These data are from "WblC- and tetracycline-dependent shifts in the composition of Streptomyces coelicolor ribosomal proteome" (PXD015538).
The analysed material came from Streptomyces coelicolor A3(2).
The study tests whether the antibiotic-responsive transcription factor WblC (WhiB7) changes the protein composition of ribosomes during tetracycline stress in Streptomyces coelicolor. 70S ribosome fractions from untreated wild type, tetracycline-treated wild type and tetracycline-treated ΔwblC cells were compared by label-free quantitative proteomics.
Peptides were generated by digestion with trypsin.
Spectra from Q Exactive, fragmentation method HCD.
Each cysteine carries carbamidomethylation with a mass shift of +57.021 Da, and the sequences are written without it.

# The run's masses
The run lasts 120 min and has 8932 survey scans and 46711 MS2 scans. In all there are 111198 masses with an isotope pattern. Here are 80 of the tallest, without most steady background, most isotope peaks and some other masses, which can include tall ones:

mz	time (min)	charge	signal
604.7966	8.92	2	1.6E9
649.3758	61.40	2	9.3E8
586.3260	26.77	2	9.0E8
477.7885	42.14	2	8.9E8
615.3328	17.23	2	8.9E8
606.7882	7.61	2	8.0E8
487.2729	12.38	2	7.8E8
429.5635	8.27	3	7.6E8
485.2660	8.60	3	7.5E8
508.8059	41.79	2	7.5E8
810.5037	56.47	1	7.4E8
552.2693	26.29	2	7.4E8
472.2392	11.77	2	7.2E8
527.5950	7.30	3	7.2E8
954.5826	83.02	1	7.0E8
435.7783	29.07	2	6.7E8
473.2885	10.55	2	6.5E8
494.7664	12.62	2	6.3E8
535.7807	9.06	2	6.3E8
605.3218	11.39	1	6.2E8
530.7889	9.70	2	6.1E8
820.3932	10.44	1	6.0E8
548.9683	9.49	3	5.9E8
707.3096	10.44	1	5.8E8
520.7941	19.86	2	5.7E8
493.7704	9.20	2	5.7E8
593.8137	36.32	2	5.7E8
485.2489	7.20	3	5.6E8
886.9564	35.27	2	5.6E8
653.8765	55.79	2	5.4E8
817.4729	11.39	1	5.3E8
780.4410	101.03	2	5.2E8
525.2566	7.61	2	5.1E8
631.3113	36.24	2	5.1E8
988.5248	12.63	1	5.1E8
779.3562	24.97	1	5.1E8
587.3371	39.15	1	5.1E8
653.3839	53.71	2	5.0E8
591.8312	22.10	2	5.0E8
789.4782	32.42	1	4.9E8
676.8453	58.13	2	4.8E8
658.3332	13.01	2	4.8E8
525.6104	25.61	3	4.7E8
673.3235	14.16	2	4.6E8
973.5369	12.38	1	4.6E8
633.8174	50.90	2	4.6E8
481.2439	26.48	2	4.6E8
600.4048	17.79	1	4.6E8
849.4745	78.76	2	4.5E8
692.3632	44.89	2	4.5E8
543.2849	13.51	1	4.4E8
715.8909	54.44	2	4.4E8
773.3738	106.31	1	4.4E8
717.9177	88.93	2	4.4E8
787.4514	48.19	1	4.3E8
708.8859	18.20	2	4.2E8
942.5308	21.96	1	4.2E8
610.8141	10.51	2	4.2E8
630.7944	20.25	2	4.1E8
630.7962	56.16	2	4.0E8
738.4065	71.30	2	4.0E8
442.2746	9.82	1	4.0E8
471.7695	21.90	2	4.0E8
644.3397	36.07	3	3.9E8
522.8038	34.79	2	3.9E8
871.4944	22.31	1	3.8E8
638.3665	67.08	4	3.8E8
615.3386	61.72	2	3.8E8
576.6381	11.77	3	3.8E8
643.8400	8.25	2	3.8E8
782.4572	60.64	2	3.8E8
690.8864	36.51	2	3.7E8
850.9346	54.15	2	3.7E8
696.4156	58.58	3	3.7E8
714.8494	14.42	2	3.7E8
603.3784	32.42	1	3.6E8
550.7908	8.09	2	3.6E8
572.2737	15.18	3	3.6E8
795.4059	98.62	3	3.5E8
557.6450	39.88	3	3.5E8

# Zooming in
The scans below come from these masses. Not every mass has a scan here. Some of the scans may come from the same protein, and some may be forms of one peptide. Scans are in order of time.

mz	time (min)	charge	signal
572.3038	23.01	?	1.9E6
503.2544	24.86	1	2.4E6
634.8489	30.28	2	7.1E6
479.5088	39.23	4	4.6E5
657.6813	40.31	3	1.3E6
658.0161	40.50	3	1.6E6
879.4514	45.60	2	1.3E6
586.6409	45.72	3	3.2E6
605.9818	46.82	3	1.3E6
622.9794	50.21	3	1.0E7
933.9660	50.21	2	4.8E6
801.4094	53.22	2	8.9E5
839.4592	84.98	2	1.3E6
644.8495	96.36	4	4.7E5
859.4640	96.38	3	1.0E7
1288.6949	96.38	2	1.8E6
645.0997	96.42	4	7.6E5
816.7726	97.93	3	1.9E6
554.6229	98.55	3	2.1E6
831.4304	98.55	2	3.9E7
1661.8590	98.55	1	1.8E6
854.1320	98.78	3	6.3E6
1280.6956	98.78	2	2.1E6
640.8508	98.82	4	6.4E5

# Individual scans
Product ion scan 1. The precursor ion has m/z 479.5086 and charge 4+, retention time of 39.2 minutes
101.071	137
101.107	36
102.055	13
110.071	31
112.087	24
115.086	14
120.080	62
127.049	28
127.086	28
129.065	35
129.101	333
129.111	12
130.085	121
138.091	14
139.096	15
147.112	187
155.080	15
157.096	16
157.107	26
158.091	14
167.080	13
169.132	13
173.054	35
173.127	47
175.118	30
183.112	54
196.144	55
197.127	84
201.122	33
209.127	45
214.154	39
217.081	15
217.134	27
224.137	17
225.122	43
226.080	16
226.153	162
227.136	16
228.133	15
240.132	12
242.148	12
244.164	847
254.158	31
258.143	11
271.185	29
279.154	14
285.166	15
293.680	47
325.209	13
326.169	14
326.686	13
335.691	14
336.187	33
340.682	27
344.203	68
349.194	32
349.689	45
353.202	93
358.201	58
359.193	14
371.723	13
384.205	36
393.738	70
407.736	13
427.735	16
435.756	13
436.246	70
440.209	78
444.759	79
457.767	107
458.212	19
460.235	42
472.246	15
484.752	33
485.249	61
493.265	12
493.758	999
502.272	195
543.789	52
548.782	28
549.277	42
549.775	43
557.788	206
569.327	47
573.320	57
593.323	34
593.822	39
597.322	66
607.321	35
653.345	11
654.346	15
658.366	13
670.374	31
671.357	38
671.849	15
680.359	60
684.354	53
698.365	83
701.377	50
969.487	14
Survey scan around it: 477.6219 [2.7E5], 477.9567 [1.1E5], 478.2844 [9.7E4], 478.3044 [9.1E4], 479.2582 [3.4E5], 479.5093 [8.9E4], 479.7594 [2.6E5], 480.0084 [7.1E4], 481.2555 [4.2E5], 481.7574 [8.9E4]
Interpreted peaks:
493.758	b(9)^2
244.164	y(2)
129.101	y(1)-H2O
557.788	b(10)^2
147.112	y(1)
226.153	y(2)-H2O
101.071	Q immonium
130.085	y(1)-NH3
353.202	b(3)-NH3
698.365	b(6)-NH3
436.246	b(8)^2
597.322	b(5)-NH3
120.080	F immonium
485.249	b(9)-NH3^2
358.201	b(6)^2
573.320	y(5)
183.112	int(TV-H2O)
684.354	y(6)-NH3
701.377	y(6)
173.127	int(TV-CO)
349.689	b(6)-NH3^2
549.775	b(10)-NH3^2 M+1
460.235	y(4)
549.277	b(10)-NH3^2
214.154	int(QL-CO)
101.107	K immonium
607.321	b(11)^2
173.054	int(GD)
484.752	b(9)-H2O^2
201.122	int(TV)
349.194	b(6)-H2O^2
127.086	int(GP-CO)
548.782	b(10)-H2O^2
157.107	b(2)^2
112.087	R-NH3 immonium
427.735	b(8)-NH3^2
157.096	int(VG)
227.136	y(2)-NH3
217.081	int(TD)
228.133	int(QV)
155.080	int(GP)
969.487	b(9)-NH3
359.193	y(3)
407.736	b(7)^2
129.111	a(1)
242.148	int(QL)
240.132	int(TVG-H2O)
258.143	int(TVG)
Rank 1: RRGPFTVGDQVQLTDPK at M+1 (high, 99%)

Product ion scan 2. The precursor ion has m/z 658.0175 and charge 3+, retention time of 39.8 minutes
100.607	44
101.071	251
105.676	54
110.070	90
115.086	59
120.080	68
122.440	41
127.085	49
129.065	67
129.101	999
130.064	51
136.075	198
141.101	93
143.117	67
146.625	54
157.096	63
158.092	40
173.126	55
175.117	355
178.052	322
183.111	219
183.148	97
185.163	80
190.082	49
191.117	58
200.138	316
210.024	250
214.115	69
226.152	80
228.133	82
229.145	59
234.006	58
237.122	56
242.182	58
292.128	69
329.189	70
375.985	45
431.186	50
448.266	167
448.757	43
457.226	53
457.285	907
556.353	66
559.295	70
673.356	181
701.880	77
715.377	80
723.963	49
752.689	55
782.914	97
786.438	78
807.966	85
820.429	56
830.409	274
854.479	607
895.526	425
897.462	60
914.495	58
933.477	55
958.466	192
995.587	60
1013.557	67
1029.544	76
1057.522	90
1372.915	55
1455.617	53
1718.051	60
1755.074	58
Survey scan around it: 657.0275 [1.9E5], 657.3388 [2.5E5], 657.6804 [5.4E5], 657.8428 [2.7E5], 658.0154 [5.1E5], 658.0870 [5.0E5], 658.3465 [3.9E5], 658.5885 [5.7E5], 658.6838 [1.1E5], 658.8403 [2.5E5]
Interpreted peaks:
457.285	y(4)
175.117	y(1)
830.409	b(8)
101.071	Q immonium
958.466	b(9)
673.356	y(6)
1057.522	b(10)
715.377	b(7)
786.438	y(7)
559.295	b(5)
120.080	F immonium
1013.557	y(9)
897.462	y(8)-NH3
229.145	y(4)^2
914.495	y(8)
158.092	y(1)-NH3
Rank 1: RGPFTVGDQVQLTDPKGR at M+1 (high, 99%)

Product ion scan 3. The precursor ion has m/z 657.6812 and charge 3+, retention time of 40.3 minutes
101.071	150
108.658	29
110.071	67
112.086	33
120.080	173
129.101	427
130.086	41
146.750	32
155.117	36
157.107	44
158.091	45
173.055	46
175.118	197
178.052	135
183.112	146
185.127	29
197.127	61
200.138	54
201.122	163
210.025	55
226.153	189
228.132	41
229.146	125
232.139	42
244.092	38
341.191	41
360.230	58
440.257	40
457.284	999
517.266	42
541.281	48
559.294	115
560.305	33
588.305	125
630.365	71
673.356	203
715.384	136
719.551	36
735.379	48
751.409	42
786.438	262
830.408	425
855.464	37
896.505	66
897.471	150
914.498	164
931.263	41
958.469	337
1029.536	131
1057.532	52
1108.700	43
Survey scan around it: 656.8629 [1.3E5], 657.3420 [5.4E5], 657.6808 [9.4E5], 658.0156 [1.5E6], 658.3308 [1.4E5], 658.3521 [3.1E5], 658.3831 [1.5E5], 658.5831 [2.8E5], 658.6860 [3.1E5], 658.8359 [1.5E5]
Interpreted peaks:
457.284	y(4)
830.408	b(8)
958.469	b(9)
786.438	y(7)
673.356	y(6)
175.118	y(1)
226.153	int(PK)
120.080	F immonium
914.498	y(8)
201.122	int(TV)
897.471	y(8)-NH3
101.071	Q immonium
183.112	int(TV-H2O)
715.384	b(7)
1029.536	a(10)
229.146	y(4)^2
559.294	b(5)
360.230	y(3)
200.138	int(QV-CO)
1057.532	b(10)
541.281	b(5)-H2O
173.055	int(GD)
158.091	y(1)-NH3
157.107	y(1)-H2O
232.139	y(2)
228.132	int(QV)
440.257	y(4)-NH3
244.092	int(DQ)
112.086	R-NH3 immonium
Rank 1: RGPFTVGDQVQLTDPKGR (high, 99%)

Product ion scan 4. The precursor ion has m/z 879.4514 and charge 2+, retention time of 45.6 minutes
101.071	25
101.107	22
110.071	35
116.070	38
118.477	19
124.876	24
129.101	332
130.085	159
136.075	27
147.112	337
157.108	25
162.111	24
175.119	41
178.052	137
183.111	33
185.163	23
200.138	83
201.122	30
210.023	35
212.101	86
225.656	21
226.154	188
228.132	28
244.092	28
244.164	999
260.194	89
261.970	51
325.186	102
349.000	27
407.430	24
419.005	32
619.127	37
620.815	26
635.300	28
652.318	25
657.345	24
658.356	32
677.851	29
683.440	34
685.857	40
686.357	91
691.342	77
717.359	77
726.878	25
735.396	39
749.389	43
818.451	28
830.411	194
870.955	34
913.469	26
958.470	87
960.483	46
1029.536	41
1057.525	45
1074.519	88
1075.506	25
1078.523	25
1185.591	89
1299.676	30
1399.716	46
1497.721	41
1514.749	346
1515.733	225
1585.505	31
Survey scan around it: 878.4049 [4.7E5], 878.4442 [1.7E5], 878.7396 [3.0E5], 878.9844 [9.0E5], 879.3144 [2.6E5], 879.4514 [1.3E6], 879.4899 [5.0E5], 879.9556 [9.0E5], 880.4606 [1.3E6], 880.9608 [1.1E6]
Compared with scan 3, the neutral mass is about 213.13 Da lighter. Shared peaks include scan 3's b(8), b(9) and b(10).
Interpreted peaks:
244.164	y(2)
1514.749	b(14)
147.112	y(1)
129.101	y(1)-H2O
830.411	b(8)
226.154	y(2)-H2O
130.085	y(1)-NH3
1185.591	b(11)
958.470	b(9)
200.138	int(QV-CO)
1399.716	b(13)
1057.525	b(10)
1029.536	a(10)
1497.721	b(14)-NH3
870.955	parent-NH3^2
183.111	int(TV-H2O)
658.356	b(6)
201.122	int(TV)
228.132	int(QV)
244.092	int(DQ)
101.071	Q immonium
101.107	K immonium
Rank 1: RGPFTVGDQVQLTDPK (fairly high, 90%)

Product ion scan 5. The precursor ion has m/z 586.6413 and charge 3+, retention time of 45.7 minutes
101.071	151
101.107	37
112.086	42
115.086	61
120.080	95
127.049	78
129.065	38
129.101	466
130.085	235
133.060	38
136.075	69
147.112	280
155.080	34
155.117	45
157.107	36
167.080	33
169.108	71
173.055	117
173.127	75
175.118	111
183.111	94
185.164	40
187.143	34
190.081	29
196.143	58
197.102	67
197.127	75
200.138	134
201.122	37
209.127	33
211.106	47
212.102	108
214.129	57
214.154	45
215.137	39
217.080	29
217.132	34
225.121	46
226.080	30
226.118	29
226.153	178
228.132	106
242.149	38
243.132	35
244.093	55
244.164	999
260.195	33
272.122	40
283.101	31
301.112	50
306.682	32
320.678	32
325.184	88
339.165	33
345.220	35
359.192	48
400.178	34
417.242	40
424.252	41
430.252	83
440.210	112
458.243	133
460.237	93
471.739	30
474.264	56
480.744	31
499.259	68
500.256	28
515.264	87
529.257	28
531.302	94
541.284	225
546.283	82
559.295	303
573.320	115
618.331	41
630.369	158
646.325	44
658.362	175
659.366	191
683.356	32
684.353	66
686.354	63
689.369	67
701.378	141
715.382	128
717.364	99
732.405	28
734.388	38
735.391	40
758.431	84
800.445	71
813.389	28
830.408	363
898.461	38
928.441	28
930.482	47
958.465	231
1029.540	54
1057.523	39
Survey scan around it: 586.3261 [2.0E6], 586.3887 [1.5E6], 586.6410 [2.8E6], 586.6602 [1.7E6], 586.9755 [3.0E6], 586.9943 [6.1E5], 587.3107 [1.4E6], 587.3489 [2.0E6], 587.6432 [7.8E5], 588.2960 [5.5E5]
Same neutral mass as scan 4, in a different charge state and at about the same time. Recurring here: scan 4's b(6), b(8), b(9), y(1) and y(2).
Interpreted peaks:
244.164	y(2)
129.101	y(1)-H2O
830.408	b(8)
559.295	b(5)
147.112	y(1)
130.085	y(1)-NH3
958.465	b(9)
541.284	b(5)-H2O
226.153	y(2)-H2O
658.362	b(6)
630.369	a(6)
101.071	Q immonium
701.378	y(6)
200.138	int(QV-CO)
458.243	b(4)
715.382	b(7)
173.055	int(GD)
573.320	y(5)
228.132	int(QV)
120.080	F immonium
183.111	int(TV-H2O)
531.302	a(5)
460.237	y(4)
430.252	a(4)
197.127	int(LT-H2O)
173.127	int(TV-CO)
800.445	y(7)
197.102	b(2)-NH3
684.353	y(6)-NH3
214.129	b(2)
244.093	int(DQ)
301.112	int(GDQ)
359.192	y(3)
214.154	int(QL-CO)
112.086	R-NH3 immonium
272.122	int(VGD)
215.137	int(LT)
242.149	int(QL)
101.107	K immonium
201.122	int(TV)
155.080	int(GP)
400.178	int(VGDQ)
187.143	int(LT-CO)
320.678	b(6)-H2O^2
217.080	int(TD)
813.389	b(8)-NH3
Rank 1: RGPFTVGDQVQLTDPK (high, 99%)

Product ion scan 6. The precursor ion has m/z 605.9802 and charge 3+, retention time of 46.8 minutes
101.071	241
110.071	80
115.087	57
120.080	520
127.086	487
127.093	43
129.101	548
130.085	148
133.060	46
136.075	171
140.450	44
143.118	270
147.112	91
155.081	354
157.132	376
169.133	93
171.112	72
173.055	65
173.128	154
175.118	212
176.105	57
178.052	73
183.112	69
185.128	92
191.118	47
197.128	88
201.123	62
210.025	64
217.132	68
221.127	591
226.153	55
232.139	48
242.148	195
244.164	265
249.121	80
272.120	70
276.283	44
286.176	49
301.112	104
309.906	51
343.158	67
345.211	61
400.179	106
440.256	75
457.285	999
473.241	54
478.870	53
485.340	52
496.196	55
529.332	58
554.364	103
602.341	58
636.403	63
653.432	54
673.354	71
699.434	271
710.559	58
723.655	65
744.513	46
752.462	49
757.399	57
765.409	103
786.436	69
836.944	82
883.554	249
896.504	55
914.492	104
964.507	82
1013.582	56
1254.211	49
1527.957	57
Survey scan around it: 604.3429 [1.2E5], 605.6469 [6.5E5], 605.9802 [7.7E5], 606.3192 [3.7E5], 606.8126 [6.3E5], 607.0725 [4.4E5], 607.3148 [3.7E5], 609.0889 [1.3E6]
Interpreted peaks:
457.285	y(4)
120.080	F immonium
127.086	a(2)
155.081	b(2)
101.071	Q immonium
175.118	y(1)
400.179	int(VGDQ)
301.112	int(GDQ)
914.492	y(8)
440.256	y(4)-NH3
673.354	y(6)
272.120	int(VGD)
786.436	y(7)
343.158	int(DQV)
757.399	y(14)^2
1013.582	y(9)
896.504	y(8)-H2O
232.139	y(2)
Rank 1: GPFTVGDQVQLTDPKGR at M+1 (high, 99%)

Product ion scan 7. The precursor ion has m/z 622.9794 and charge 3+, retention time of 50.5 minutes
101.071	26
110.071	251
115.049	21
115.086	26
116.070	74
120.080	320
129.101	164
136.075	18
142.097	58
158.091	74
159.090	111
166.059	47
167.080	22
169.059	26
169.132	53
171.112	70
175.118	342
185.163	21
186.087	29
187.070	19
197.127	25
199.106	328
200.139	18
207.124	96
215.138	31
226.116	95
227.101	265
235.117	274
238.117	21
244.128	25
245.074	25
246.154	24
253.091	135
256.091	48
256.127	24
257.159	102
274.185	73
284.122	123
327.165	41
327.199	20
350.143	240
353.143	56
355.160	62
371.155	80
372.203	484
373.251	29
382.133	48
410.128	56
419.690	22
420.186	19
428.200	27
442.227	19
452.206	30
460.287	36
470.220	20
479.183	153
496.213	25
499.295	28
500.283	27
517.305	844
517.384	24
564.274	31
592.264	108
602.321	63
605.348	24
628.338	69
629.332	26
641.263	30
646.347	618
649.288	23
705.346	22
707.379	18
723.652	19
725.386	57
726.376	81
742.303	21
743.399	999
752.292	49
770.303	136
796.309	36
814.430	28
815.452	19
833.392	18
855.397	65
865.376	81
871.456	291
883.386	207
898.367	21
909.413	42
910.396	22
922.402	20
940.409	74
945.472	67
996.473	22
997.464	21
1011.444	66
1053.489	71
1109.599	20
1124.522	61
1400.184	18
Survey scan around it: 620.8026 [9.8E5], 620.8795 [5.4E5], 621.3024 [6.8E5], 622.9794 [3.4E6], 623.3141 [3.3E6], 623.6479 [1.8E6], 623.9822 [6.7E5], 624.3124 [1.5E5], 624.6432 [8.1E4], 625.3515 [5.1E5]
Interpreted peaks:
743.399	y(7)
517.305	y(5)
646.347	y(6)
372.203	y(7)^2
175.118	y(1)
199.106	int(PE-CO)
120.080	F immonium
871.456	y(9)
235.117	int(PH)
227.101	int(PE)
110.071	H immonium
350.143	int(PHD)
883.386	b(8)
479.183	int(PHDE)
770.303	b(7)
253.091	int(HD)
284.122	int(PEG)
592.264	int(PHDEL)
257.159	y(2)-NH3
207.124	int(PH-CO)
226.116	int(GAP)
726.376	y(7)-NH3
865.376	b(8)-H2O
371.155	int(PEGS)
158.091	y(1)-NH3
274.185	y(2)
1053.489	b(10)
171.112	int(IG)
628.338	y(6)-H2O
855.397	a(8)
355.160	int(GAPE)
1124.522	b(11)
725.386	y(7)-H2O
752.292	b(7)-H2O
382.133	int(HDE)
460.287	y(4)
641.263	b(6)
373.251	y(3)
499.295	y(5)-H2O
814.430	y(8)
500.283	y(5)-NH3
169.059	int(EG-H2O)
245.074	int(DE)
244.128	int(GSV)
996.473	b(9)
705.346	int(PHDELI)
470.220	int(PEGSV)
187.070	int(EG)
Rank 1: GSFPHDELIGAPEGSVVR (high, 99%)

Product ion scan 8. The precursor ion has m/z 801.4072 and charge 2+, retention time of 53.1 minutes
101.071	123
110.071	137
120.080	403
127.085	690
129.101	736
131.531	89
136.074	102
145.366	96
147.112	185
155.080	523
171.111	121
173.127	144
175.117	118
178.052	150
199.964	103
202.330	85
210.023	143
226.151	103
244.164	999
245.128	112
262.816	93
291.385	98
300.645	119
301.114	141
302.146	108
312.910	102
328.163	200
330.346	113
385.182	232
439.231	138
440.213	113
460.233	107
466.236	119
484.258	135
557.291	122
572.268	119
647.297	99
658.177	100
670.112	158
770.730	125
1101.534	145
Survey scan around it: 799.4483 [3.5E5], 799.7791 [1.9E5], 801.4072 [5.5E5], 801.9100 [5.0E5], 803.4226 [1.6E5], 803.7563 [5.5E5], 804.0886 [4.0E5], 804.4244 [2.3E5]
Against scan 5, the neutral mass is about 156.10 Da lighter. Shared peaks include scan 5's y(1), y(2) and y(4). Shifted by that mass: scan 5's b(4) to 302.146 (b(3) here).
Interpreted peaks:
244.164	y(2)
129.101	y(1)-H2O
127.085	a(2)
155.080	b(2)
120.080	F immonium
385.182	b(4)-H2O
147.112	y(1)
301.114	int(GDQ)
101.071	Q immonium
245.128	int(PF)
302.146	b(3)
460.233	y(4)
226.151	y(2)-H2O
Rank 1: GPFTVGDQVQLTDPK (medium, 75%)

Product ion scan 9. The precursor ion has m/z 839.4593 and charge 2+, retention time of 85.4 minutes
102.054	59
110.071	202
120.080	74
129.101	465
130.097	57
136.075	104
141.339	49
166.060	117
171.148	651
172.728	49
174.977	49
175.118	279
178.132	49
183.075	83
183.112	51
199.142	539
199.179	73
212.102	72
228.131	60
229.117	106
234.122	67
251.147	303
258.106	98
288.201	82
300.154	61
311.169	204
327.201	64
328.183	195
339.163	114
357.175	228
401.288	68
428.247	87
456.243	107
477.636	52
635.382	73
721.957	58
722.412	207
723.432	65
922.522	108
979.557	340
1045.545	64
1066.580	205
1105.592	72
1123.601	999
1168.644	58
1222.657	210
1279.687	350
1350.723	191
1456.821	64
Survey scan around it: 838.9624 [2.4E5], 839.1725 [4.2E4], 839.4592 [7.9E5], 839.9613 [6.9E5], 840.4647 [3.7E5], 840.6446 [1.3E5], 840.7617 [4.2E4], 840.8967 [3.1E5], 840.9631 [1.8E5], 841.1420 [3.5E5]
Interpreted peaks:
1123.601	y(11)
171.148	a(2)
199.142	b(2)
1279.687	y(13)
979.557	y(9)
175.118	y(1)
357.175	int(VEAG)
1222.657	y(12)
722.412	y(6)
1066.580	y(10)
328.183	b(3)
1350.723	y(14)
922.522	y(8)
456.243	b(5)
229.117	int(VE)
258.106	int(EAG)
428.247	a(5)
288.201	y(2)
120.080	F immonium
635.382	y(5)
1105.592	y(11)-H2O
401.288	y(3)
300.154	int(VEA)
228.131	int(AGV)
102.054	E immonium
Rank 1: VVEAGVGSGSLSSFLLR (high, 99%)

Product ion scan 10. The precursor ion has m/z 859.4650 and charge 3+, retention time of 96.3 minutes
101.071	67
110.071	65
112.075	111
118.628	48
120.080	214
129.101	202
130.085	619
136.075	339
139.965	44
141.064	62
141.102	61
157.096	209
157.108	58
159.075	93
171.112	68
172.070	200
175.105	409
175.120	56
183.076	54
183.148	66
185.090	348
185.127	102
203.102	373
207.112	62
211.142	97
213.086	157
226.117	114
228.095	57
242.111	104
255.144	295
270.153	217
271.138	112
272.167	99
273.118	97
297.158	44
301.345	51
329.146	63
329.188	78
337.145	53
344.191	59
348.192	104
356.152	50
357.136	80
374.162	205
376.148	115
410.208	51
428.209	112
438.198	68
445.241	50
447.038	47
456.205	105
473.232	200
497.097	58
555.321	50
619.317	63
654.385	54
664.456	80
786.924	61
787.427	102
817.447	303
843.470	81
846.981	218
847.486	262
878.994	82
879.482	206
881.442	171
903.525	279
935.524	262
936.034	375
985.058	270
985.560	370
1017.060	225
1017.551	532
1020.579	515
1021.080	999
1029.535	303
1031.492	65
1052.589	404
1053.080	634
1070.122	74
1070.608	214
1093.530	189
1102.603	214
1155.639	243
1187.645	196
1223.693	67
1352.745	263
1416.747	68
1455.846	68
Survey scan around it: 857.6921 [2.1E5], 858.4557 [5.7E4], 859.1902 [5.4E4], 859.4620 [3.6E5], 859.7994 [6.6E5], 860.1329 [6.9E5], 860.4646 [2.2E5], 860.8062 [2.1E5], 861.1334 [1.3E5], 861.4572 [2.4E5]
Interpreted peaks:
1021.080	y(18)-CH4SO^2 M+1
1020.579	y(18)-CH4SO^2
175.105	a(2)
1052.589	y(18)^2
936.034	y(16)^2 M+1
203.102	b(2)
985.560	y(17)-CH4SO^2 M+1
185.090	b(2)-H2O
136.075	Y immonium
817.447	y(7)-CH4SO
1029.535	y(9)-CH4SO
255.144	y(2)-NH3
903.525	y(16)-CH4SO^2
985.058	y(17)-CH4SO^2
1352.745	b(13)-H2O
935.524	y(16)^2
1155.639	y(21)-CH4SO^2
1017.060	y(17)^2
1070.608	b(20)-H2O^2
374.162	b(4)
473.232	b(5)
1187.645	y(21)^2
1093.530	y(9)
881.442	y(7)
376.148	int(PDY)
271.138	int(GNV)
456.205	b(5)-NH3
348.192	int(AYL)
242.111	b(3)-H2O
787.427	y(13)^2 M+1
272.167	y(2)
273.118	int(TGN)
878.994	y(15)^2
843.470	y(14)^2
357.136	b(4)-NH3
1416.747	y(12)
619.317	y(5)
786.924	y(13)^2
157.108	y(1)-H2O
175.120	y(1)
654.385	y(6)-CH4SO
445.241	a(5)
555.321	y(5)-CH4SO
356.152	b(4)-H2O
Rank 1: TTGNVAYLALRPLLPDYVLSM[Oxidation]PR (high, 99%)

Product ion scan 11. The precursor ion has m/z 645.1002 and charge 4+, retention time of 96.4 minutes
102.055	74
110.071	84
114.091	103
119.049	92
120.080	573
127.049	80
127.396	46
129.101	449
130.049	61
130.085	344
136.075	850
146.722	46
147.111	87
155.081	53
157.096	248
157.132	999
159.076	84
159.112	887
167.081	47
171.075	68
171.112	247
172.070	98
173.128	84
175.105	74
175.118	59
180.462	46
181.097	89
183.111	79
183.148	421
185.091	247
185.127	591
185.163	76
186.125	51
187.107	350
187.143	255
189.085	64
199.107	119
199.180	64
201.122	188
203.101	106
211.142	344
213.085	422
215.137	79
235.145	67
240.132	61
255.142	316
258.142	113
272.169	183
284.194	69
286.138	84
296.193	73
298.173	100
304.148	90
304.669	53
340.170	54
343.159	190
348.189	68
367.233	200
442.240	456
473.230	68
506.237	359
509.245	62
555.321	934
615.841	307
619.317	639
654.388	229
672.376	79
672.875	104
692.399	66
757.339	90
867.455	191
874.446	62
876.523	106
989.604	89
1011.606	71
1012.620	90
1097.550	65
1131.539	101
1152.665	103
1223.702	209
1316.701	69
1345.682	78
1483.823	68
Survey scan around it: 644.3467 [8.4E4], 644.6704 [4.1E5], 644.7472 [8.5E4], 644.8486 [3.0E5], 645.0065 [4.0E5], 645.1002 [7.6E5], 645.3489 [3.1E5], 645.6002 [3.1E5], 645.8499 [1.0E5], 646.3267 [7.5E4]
Interpreted peaks:
555.321	y(5)-CH4SO
136.075	Y immonium
619.317	y(5)
442.240	y(4)-CH4SO
506.237	y(4)
255.142	y(2)-NH3
185.091	b(2)-H2O
654.388	y(6)-CH4SO
272.169	y(2)
203.101	b(2)
175.105	a(2)
473.230	b(5)
175.118	y(1)
Rank 1: TTGNVAYLALRPLLPDYVLSM[Oxidation]PR at M+1 (fairly high, 90%)

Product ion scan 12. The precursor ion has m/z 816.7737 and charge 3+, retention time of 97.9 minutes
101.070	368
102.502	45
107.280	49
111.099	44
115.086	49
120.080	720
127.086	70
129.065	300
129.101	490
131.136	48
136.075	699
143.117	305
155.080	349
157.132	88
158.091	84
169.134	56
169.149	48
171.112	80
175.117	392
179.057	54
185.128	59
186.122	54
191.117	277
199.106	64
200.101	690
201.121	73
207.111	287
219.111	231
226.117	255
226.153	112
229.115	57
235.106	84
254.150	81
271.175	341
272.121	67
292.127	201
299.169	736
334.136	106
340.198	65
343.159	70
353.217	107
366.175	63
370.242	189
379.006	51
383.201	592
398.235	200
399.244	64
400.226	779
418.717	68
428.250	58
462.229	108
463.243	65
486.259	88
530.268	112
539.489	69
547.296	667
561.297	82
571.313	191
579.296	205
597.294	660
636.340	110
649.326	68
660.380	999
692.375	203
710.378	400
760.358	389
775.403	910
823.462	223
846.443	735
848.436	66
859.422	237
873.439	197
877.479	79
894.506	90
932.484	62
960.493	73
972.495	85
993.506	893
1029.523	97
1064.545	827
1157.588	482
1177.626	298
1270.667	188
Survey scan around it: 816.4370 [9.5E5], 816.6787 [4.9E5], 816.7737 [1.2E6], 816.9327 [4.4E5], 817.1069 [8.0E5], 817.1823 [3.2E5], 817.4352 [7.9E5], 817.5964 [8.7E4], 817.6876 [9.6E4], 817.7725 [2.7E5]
Interpreted peaks:
660.380	y(6)
775.403	y(7)
993.506	y(9)
1064.545	y(10)
400.226	y(4)
299.169	b(4)
846.443	y(8)
120.080	F immonium
136.075	Y immonium
200.101	b(3)
547.296	y(5)
597.294	int(PKDAGQ)
383.201	y(4)-NH3
1157.588	b(12)
175.117	y(1)
101.070	a(2)
155.080	int(PG)
271.175	a(4)
143.117	int(AV-CO)
129.065	b(2)
1177.626	y(11)
191.117	int(AF-CO)
226.117	int(PGA)
219.111	int(AF)
579.296	b(12)^2
692.375	b(14)^2
398.235	b(5)
370.242	a(5)
1270.667	b(13)
530.268	y(5)-NH3
226.153	int(PK)
334.136	int(FAD)
1029.523	b(11)
157.132	int(LA-CO)
972.495	b(10)
158.091	y(1)-NH3
561.297	b(6)
171.112	int(AV)
201.121	int(DI-CO)
127.086	int(PG-CO)
185.128	int(LA)
229.115	int(DI)
Rank 1: GAAVVYPKDAGQILAFADIFPGAR at M+1 (high, 99%)

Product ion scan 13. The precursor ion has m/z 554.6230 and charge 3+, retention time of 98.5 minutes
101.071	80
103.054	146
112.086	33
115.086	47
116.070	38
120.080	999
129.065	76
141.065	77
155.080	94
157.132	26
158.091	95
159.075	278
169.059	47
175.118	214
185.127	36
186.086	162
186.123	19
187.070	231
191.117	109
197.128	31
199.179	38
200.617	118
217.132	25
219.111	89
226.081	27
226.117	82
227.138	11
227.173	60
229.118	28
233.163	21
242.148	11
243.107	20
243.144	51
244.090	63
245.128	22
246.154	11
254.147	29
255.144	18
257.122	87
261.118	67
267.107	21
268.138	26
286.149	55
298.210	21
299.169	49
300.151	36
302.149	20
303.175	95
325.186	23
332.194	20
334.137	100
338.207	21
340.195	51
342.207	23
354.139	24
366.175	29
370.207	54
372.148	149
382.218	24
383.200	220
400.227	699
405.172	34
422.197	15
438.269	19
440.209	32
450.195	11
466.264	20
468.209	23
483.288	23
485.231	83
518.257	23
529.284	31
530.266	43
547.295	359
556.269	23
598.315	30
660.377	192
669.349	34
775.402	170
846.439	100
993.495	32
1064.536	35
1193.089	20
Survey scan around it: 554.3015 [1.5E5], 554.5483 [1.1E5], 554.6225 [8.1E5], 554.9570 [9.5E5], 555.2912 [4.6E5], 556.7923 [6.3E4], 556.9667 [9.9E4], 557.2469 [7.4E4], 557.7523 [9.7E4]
Interpreted peaks:
120.080	F immonium
400.227	y(4)
547.295	y(5)
159.075	a(2)
187.070	b(2)
383.200	y(4)-NH3
175.118	y(1)
660.377	y(6)
775.402	y(7)
186.086	int(GQ)
372.148	b(4)
200.617	y(4)^2
191.117	int(AF-CO)
846.439	y(8)
334.137	int(FAD)
303.175	y(3)
158.091	y(1)-NH3
155.080	int(PG)
219.111	int(AF)
257.122	int(AGQ)
485.231	b(5)
226.117	int(PGA)
101.071	Q immonium
129.065	int(AG)
244.090	b(3)
227.173	int(IL)
286.149	y(3)-NH3
370.207	int(AGQI)
299.169	int(GQI)
169.059	b(2)-H2O
530.266	y(5)-NH3
199.179	int(IL-CO)
300.151	int(ADI)
185.127	int(LA)
1064.536	y(10)
669.349	b(7)
405.172	int(AFAD)
112.086	R-NH3 immonium
598.315	b(6)
229.118	int(DI)
226.081	b(3)-H2O
157.132	int(LA-CO)
217.132	int(FP-CO)
354.139	b(4)-H2O
382.218	y(4)-H2O
468.209	b(5)-NH3
245.128	int(FP)
298.210	int(ILA)
332.194	int(LAF)
302.149	int(FPG)
242.148	int(QI)
246.154	y(2)
Rank 1: DAGQILAFADIFPGAR (high, 99%)

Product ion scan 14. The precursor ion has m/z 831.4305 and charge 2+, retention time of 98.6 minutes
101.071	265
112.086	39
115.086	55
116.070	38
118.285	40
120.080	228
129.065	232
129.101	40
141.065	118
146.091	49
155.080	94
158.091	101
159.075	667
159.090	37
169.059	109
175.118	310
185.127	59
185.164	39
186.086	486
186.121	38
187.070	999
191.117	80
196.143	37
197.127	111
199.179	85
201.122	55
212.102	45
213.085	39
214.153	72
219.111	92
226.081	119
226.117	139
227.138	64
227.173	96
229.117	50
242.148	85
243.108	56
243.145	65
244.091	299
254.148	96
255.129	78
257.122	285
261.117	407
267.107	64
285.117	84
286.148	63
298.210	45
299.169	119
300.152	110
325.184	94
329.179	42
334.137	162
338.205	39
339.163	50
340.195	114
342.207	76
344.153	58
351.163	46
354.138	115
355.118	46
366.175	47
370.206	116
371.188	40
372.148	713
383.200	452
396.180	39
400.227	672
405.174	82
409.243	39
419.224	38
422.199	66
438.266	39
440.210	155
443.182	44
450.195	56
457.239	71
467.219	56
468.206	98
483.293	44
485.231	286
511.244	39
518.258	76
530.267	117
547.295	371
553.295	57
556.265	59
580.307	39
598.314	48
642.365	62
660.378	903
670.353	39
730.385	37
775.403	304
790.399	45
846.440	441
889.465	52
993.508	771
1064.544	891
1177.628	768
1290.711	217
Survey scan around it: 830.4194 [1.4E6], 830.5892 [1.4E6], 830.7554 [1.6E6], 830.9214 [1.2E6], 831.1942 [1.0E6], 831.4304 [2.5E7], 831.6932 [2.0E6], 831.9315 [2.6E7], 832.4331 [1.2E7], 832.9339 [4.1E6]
The same neutral mass as scan 13, in a different charge state and at about the same time. The peaks in common include scan 13's b(6), y(1), y(4), y(5), y(6), y(7), y(8) and y(10).
Interpreted peaks:
187.070	b(2)
660.378	y(6)
1064.544	y(10)
993.508	y(9)
1177.628	y(11)
372.148	b(4)
400.227	y(4)
159.075	a(2)
186.086	int(GQ)
383.200	y(4)-NH3
846.440	y(8)
547.295	y(5)
175.118	y(1)
775.403	y(7)
244.091	b(3)
485.231	b(5)
257.122	int(AGQ)
101.071	Q immonium
129.065	int(AG)
120.080	F immonium
1290.711	y(12)
334.137	int(FAD)
226.117	int(PGA)
226.081	b(3)-H2O
299.169	int(GQI)
530.267	y(5)-NH3
370.206	int(AGQI)
354.138	b(4)-H2O
300.152	int(ADI)
169.059	b(2)-H2O
158.091	y(1)-NH3
468.206	b(5)-NH3
227.173	int(IL)
155.080	int(PG)
219.111	int(AF)
242.148	int(QI)
199.179	int(IL-CO)
405.174	int(AFAD)
191.117	int(AF-CO)
214.153	int(QI-CO)
457.239	a(5)
286.148	y(3)-NH3
185.127	int(LA)
344.153	a(4)
467.219	b(5)-H2O
201.122	int(DI-CO)
229.117	int(DI)
598.314	b(6)
355.118	b(4)-NH3
298.210	int(ILA)
580.307	b(6)-H2O
112.086	R-NH3 immonium
Rank 1: DAGQILAFADIFPGAR (high, 99%)

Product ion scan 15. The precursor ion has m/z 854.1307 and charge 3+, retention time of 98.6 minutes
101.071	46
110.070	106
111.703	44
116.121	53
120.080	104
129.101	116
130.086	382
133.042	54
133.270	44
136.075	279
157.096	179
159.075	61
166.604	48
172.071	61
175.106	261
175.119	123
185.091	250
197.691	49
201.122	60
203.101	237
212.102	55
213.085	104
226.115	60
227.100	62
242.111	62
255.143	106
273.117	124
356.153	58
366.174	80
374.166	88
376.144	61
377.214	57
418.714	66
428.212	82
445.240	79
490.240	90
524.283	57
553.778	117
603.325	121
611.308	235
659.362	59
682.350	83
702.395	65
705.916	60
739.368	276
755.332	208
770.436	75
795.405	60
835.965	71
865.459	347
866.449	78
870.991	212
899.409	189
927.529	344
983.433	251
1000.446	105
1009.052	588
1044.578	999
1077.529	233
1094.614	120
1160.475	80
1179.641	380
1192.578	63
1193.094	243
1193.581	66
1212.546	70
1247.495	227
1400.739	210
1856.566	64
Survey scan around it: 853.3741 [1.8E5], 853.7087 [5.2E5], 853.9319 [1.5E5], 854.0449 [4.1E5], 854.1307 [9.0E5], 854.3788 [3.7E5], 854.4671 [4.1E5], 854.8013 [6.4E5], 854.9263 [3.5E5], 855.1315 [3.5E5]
Relative to scan 10, the neutral mass is about 16.00 Da lighter. The peaks in common include scan 10's b(2), b(4) and y(1). Shifted by that mass, divided by the ion's charge: scan 10's y(5) to 603.325, y(7) to 865.459, y(9) to 1077.529, y(12) to 1400.739, y(15)^2 to 870.991.
Interpreted peaks:
1044.578	y(18)^2
1009.052	y(17)^2
1179.641	y(21)^2
865.459	y(7)
927.529	y(16)^2
136.075	Y immonium
175.106	a(2)
185.091	b(2)-H2O
203.101	b(2)
1077.529	y(9)
870.991	y(15)^2
1400.739	y(12)
273.117	int(TGN)
175.119	y(1)
603.325	y(5)
255.143	y(2)-NH3
213.085	int(PD)
490.240	y(4)
374.166	b(4)
702.395	y(6)
242.111	b(3)-H2O
172.071	int(GN)
159.075	int(TG)
201.122	int(LS)
356.153	b(4)-H2O
Rank 1: TTGNVAYLALRPLLPDYVLSMPR (high, 99%)
Likely interfering peptide: DIHPEYVETQVSCTCGASFTTR, 3+, precursor 853.38. Ions: b(3) 366.174, y(3) 377.214, y(4) 524.283, y(5) 611.308, y(6) 682.350, y(7) 739.368, b(6) 755.332, b(8) 983.433, y(9) 1000.446, y(10) 1160.475, b(10) 1212.546

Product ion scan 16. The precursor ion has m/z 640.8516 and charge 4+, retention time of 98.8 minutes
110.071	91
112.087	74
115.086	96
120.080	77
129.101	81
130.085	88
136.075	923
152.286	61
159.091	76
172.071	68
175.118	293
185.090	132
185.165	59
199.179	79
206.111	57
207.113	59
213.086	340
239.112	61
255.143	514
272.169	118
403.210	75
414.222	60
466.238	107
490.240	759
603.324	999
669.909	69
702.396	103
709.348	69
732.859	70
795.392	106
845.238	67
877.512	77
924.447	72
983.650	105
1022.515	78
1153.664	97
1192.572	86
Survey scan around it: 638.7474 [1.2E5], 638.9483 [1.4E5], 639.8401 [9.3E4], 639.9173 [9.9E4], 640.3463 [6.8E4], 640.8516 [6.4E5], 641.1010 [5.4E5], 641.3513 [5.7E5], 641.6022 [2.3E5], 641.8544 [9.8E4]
The same neutral mass as scan 15, at another charge and at about the same time. The peaks in common include scan 15's y(1), y(4), y(5) and y(6).
Interpreted peaks:
603.324	y(5)
136.075	Y immonium
490.240	y(4)
255.143	y(2)-NH3
213.086	int(PD)
175.118	y(1)
185.090	b(2)-H2O
272.169	y(2)
702.396	y(6)
403.210	y(3)
112.087	R-NH3 immonium
172.071	int(GN)
Rank 1: TTGNVAYLALRPLLPDYVLSMPR (fairly high, 90%)

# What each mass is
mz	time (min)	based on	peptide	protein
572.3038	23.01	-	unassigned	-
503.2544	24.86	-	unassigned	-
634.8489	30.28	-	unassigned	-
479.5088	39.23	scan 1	RRGPFTVGDQVQLTDPK at M+1	tRNA (adenine(58)-N(1))-methyltransferase TrmI (Q9RJ57)
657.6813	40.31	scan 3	RGPFTVGDQVQLTDPKGR	tRNA (adenine(58)-N(1))-methyltransferase TrmI (Q9RJ57)
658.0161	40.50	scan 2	RGPFTVGDQVQLTDPKGR at M+1	tRNA (adenine(58)-N(1))-methyltransferase TrmI (Q9RJ57)
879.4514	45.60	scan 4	RGPFTVGDQVQLTDPK	tRNA (adenine(58)-N(1))-methyltransferase TrmI (Q9RJ57)
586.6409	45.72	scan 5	RGPFTVGDQVQLTDPK	tRNA (adenine(58)-N(1))-methyltransferase TrmI (Q9RJ57)
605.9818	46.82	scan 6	GPFTVGDQVQLTDPKGR at M+1	tRNA (adenine(58)-N(1))-methyltransferase TrmI (Q9RJ57)
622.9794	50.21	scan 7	GSFPHDELIGAPEGSVVR	tRNA (adenine(58)-N(1))-methyltransferase TrmI (Q9RJ57)
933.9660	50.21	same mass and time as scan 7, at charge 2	GSFPHDELIGAPEGSVVR	tRNA (adenine(58)-N(1))-methyltransferase TrmI (Q9RJ57)
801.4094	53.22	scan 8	GPFTVGDQVQLTDPK (uncertain)	tRNA (adenine(58)-N(1))-methyltransferase TrmI (Q9RJ57), if the peptide is right
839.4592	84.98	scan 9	VVEAGVGSGSLSSFLLR	tRNA (adenine(58)-N(1))-methyltransferase TrmI (Q9RJ57)
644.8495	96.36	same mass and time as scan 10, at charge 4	TTGNVAYLALRPLLPDYVLSM[Oxidation]PR	tRNA (adenine(58)-N(1))-methyltransferase TrmI (Q9RJ57)
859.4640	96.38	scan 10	TTGNVAYLALRPLLPDYVLSM[Oxidation]PR	tRNA (adenine(58)-N(1))-methyltransferase TrmI (Q9RJ57)
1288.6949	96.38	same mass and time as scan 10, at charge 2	TTGNVAYLALRPLLPDYVLSM[Oxidation]PR	tRNA (adenine(58)-N(1))-methyltransferase TrmI (Q9RJ57)
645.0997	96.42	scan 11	TTGNVAYLALRPLLPDYVLSM[Oxidation]PR at M+1	tRNA (adenine(58)-N(1))-methyltransferase TrmI (Q9RJ57)
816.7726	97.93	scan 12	GAAVVYPKDAGQILAFADIFPGAR at M+1	tRNA (adenine(58)-N(1))-methyltransferase TrmI (Q9RJ57)
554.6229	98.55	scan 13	DAGQILAFADIFPGAR	tRNA (adenine(58)-N(1))-methyltransferase TrmI (Q9RJ57)
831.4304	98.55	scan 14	DAGQILAFADIFPGAR	tRNA (adenine(58)-N(1))-methyltransferase TrmI (Q9RJ57)
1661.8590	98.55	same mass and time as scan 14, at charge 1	DAGQILAFADIFPGAR	tRNA (adenine(58)-N(1))-methyltransferase TrmI (Q9RJ57)
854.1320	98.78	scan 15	TTGNVAYLALRPLLPDYVLSMPR	tRNA (adenine(58)-N(1))-methyltransferase TrmI (Q9RJ57)
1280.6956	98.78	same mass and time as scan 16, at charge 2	TTGNVAYLALRPLLPDYVLSMPR	tRNA (adenine(58)-N(1))-methyltransferase TrmI (Q9RJ57)
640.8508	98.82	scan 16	TTGNVAYLALRPLLPDYVLSMPR	tRNA (adenine(58)-N(1))-methyltransferase TrmI (Q9RJ57)

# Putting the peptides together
- Scans 1, 2, 3, 4, 5, 6, 7, 9, 10, 11, 12, 13, 14, 15 and 16: 9 peptides of tRNA (adenine(58)-N(1))-methyltransferase TrmI (SCO1651, Q9RJ57). These scans cover residues 10-28 and 45-126 of its 300 residues. Scan 8 may belong here too.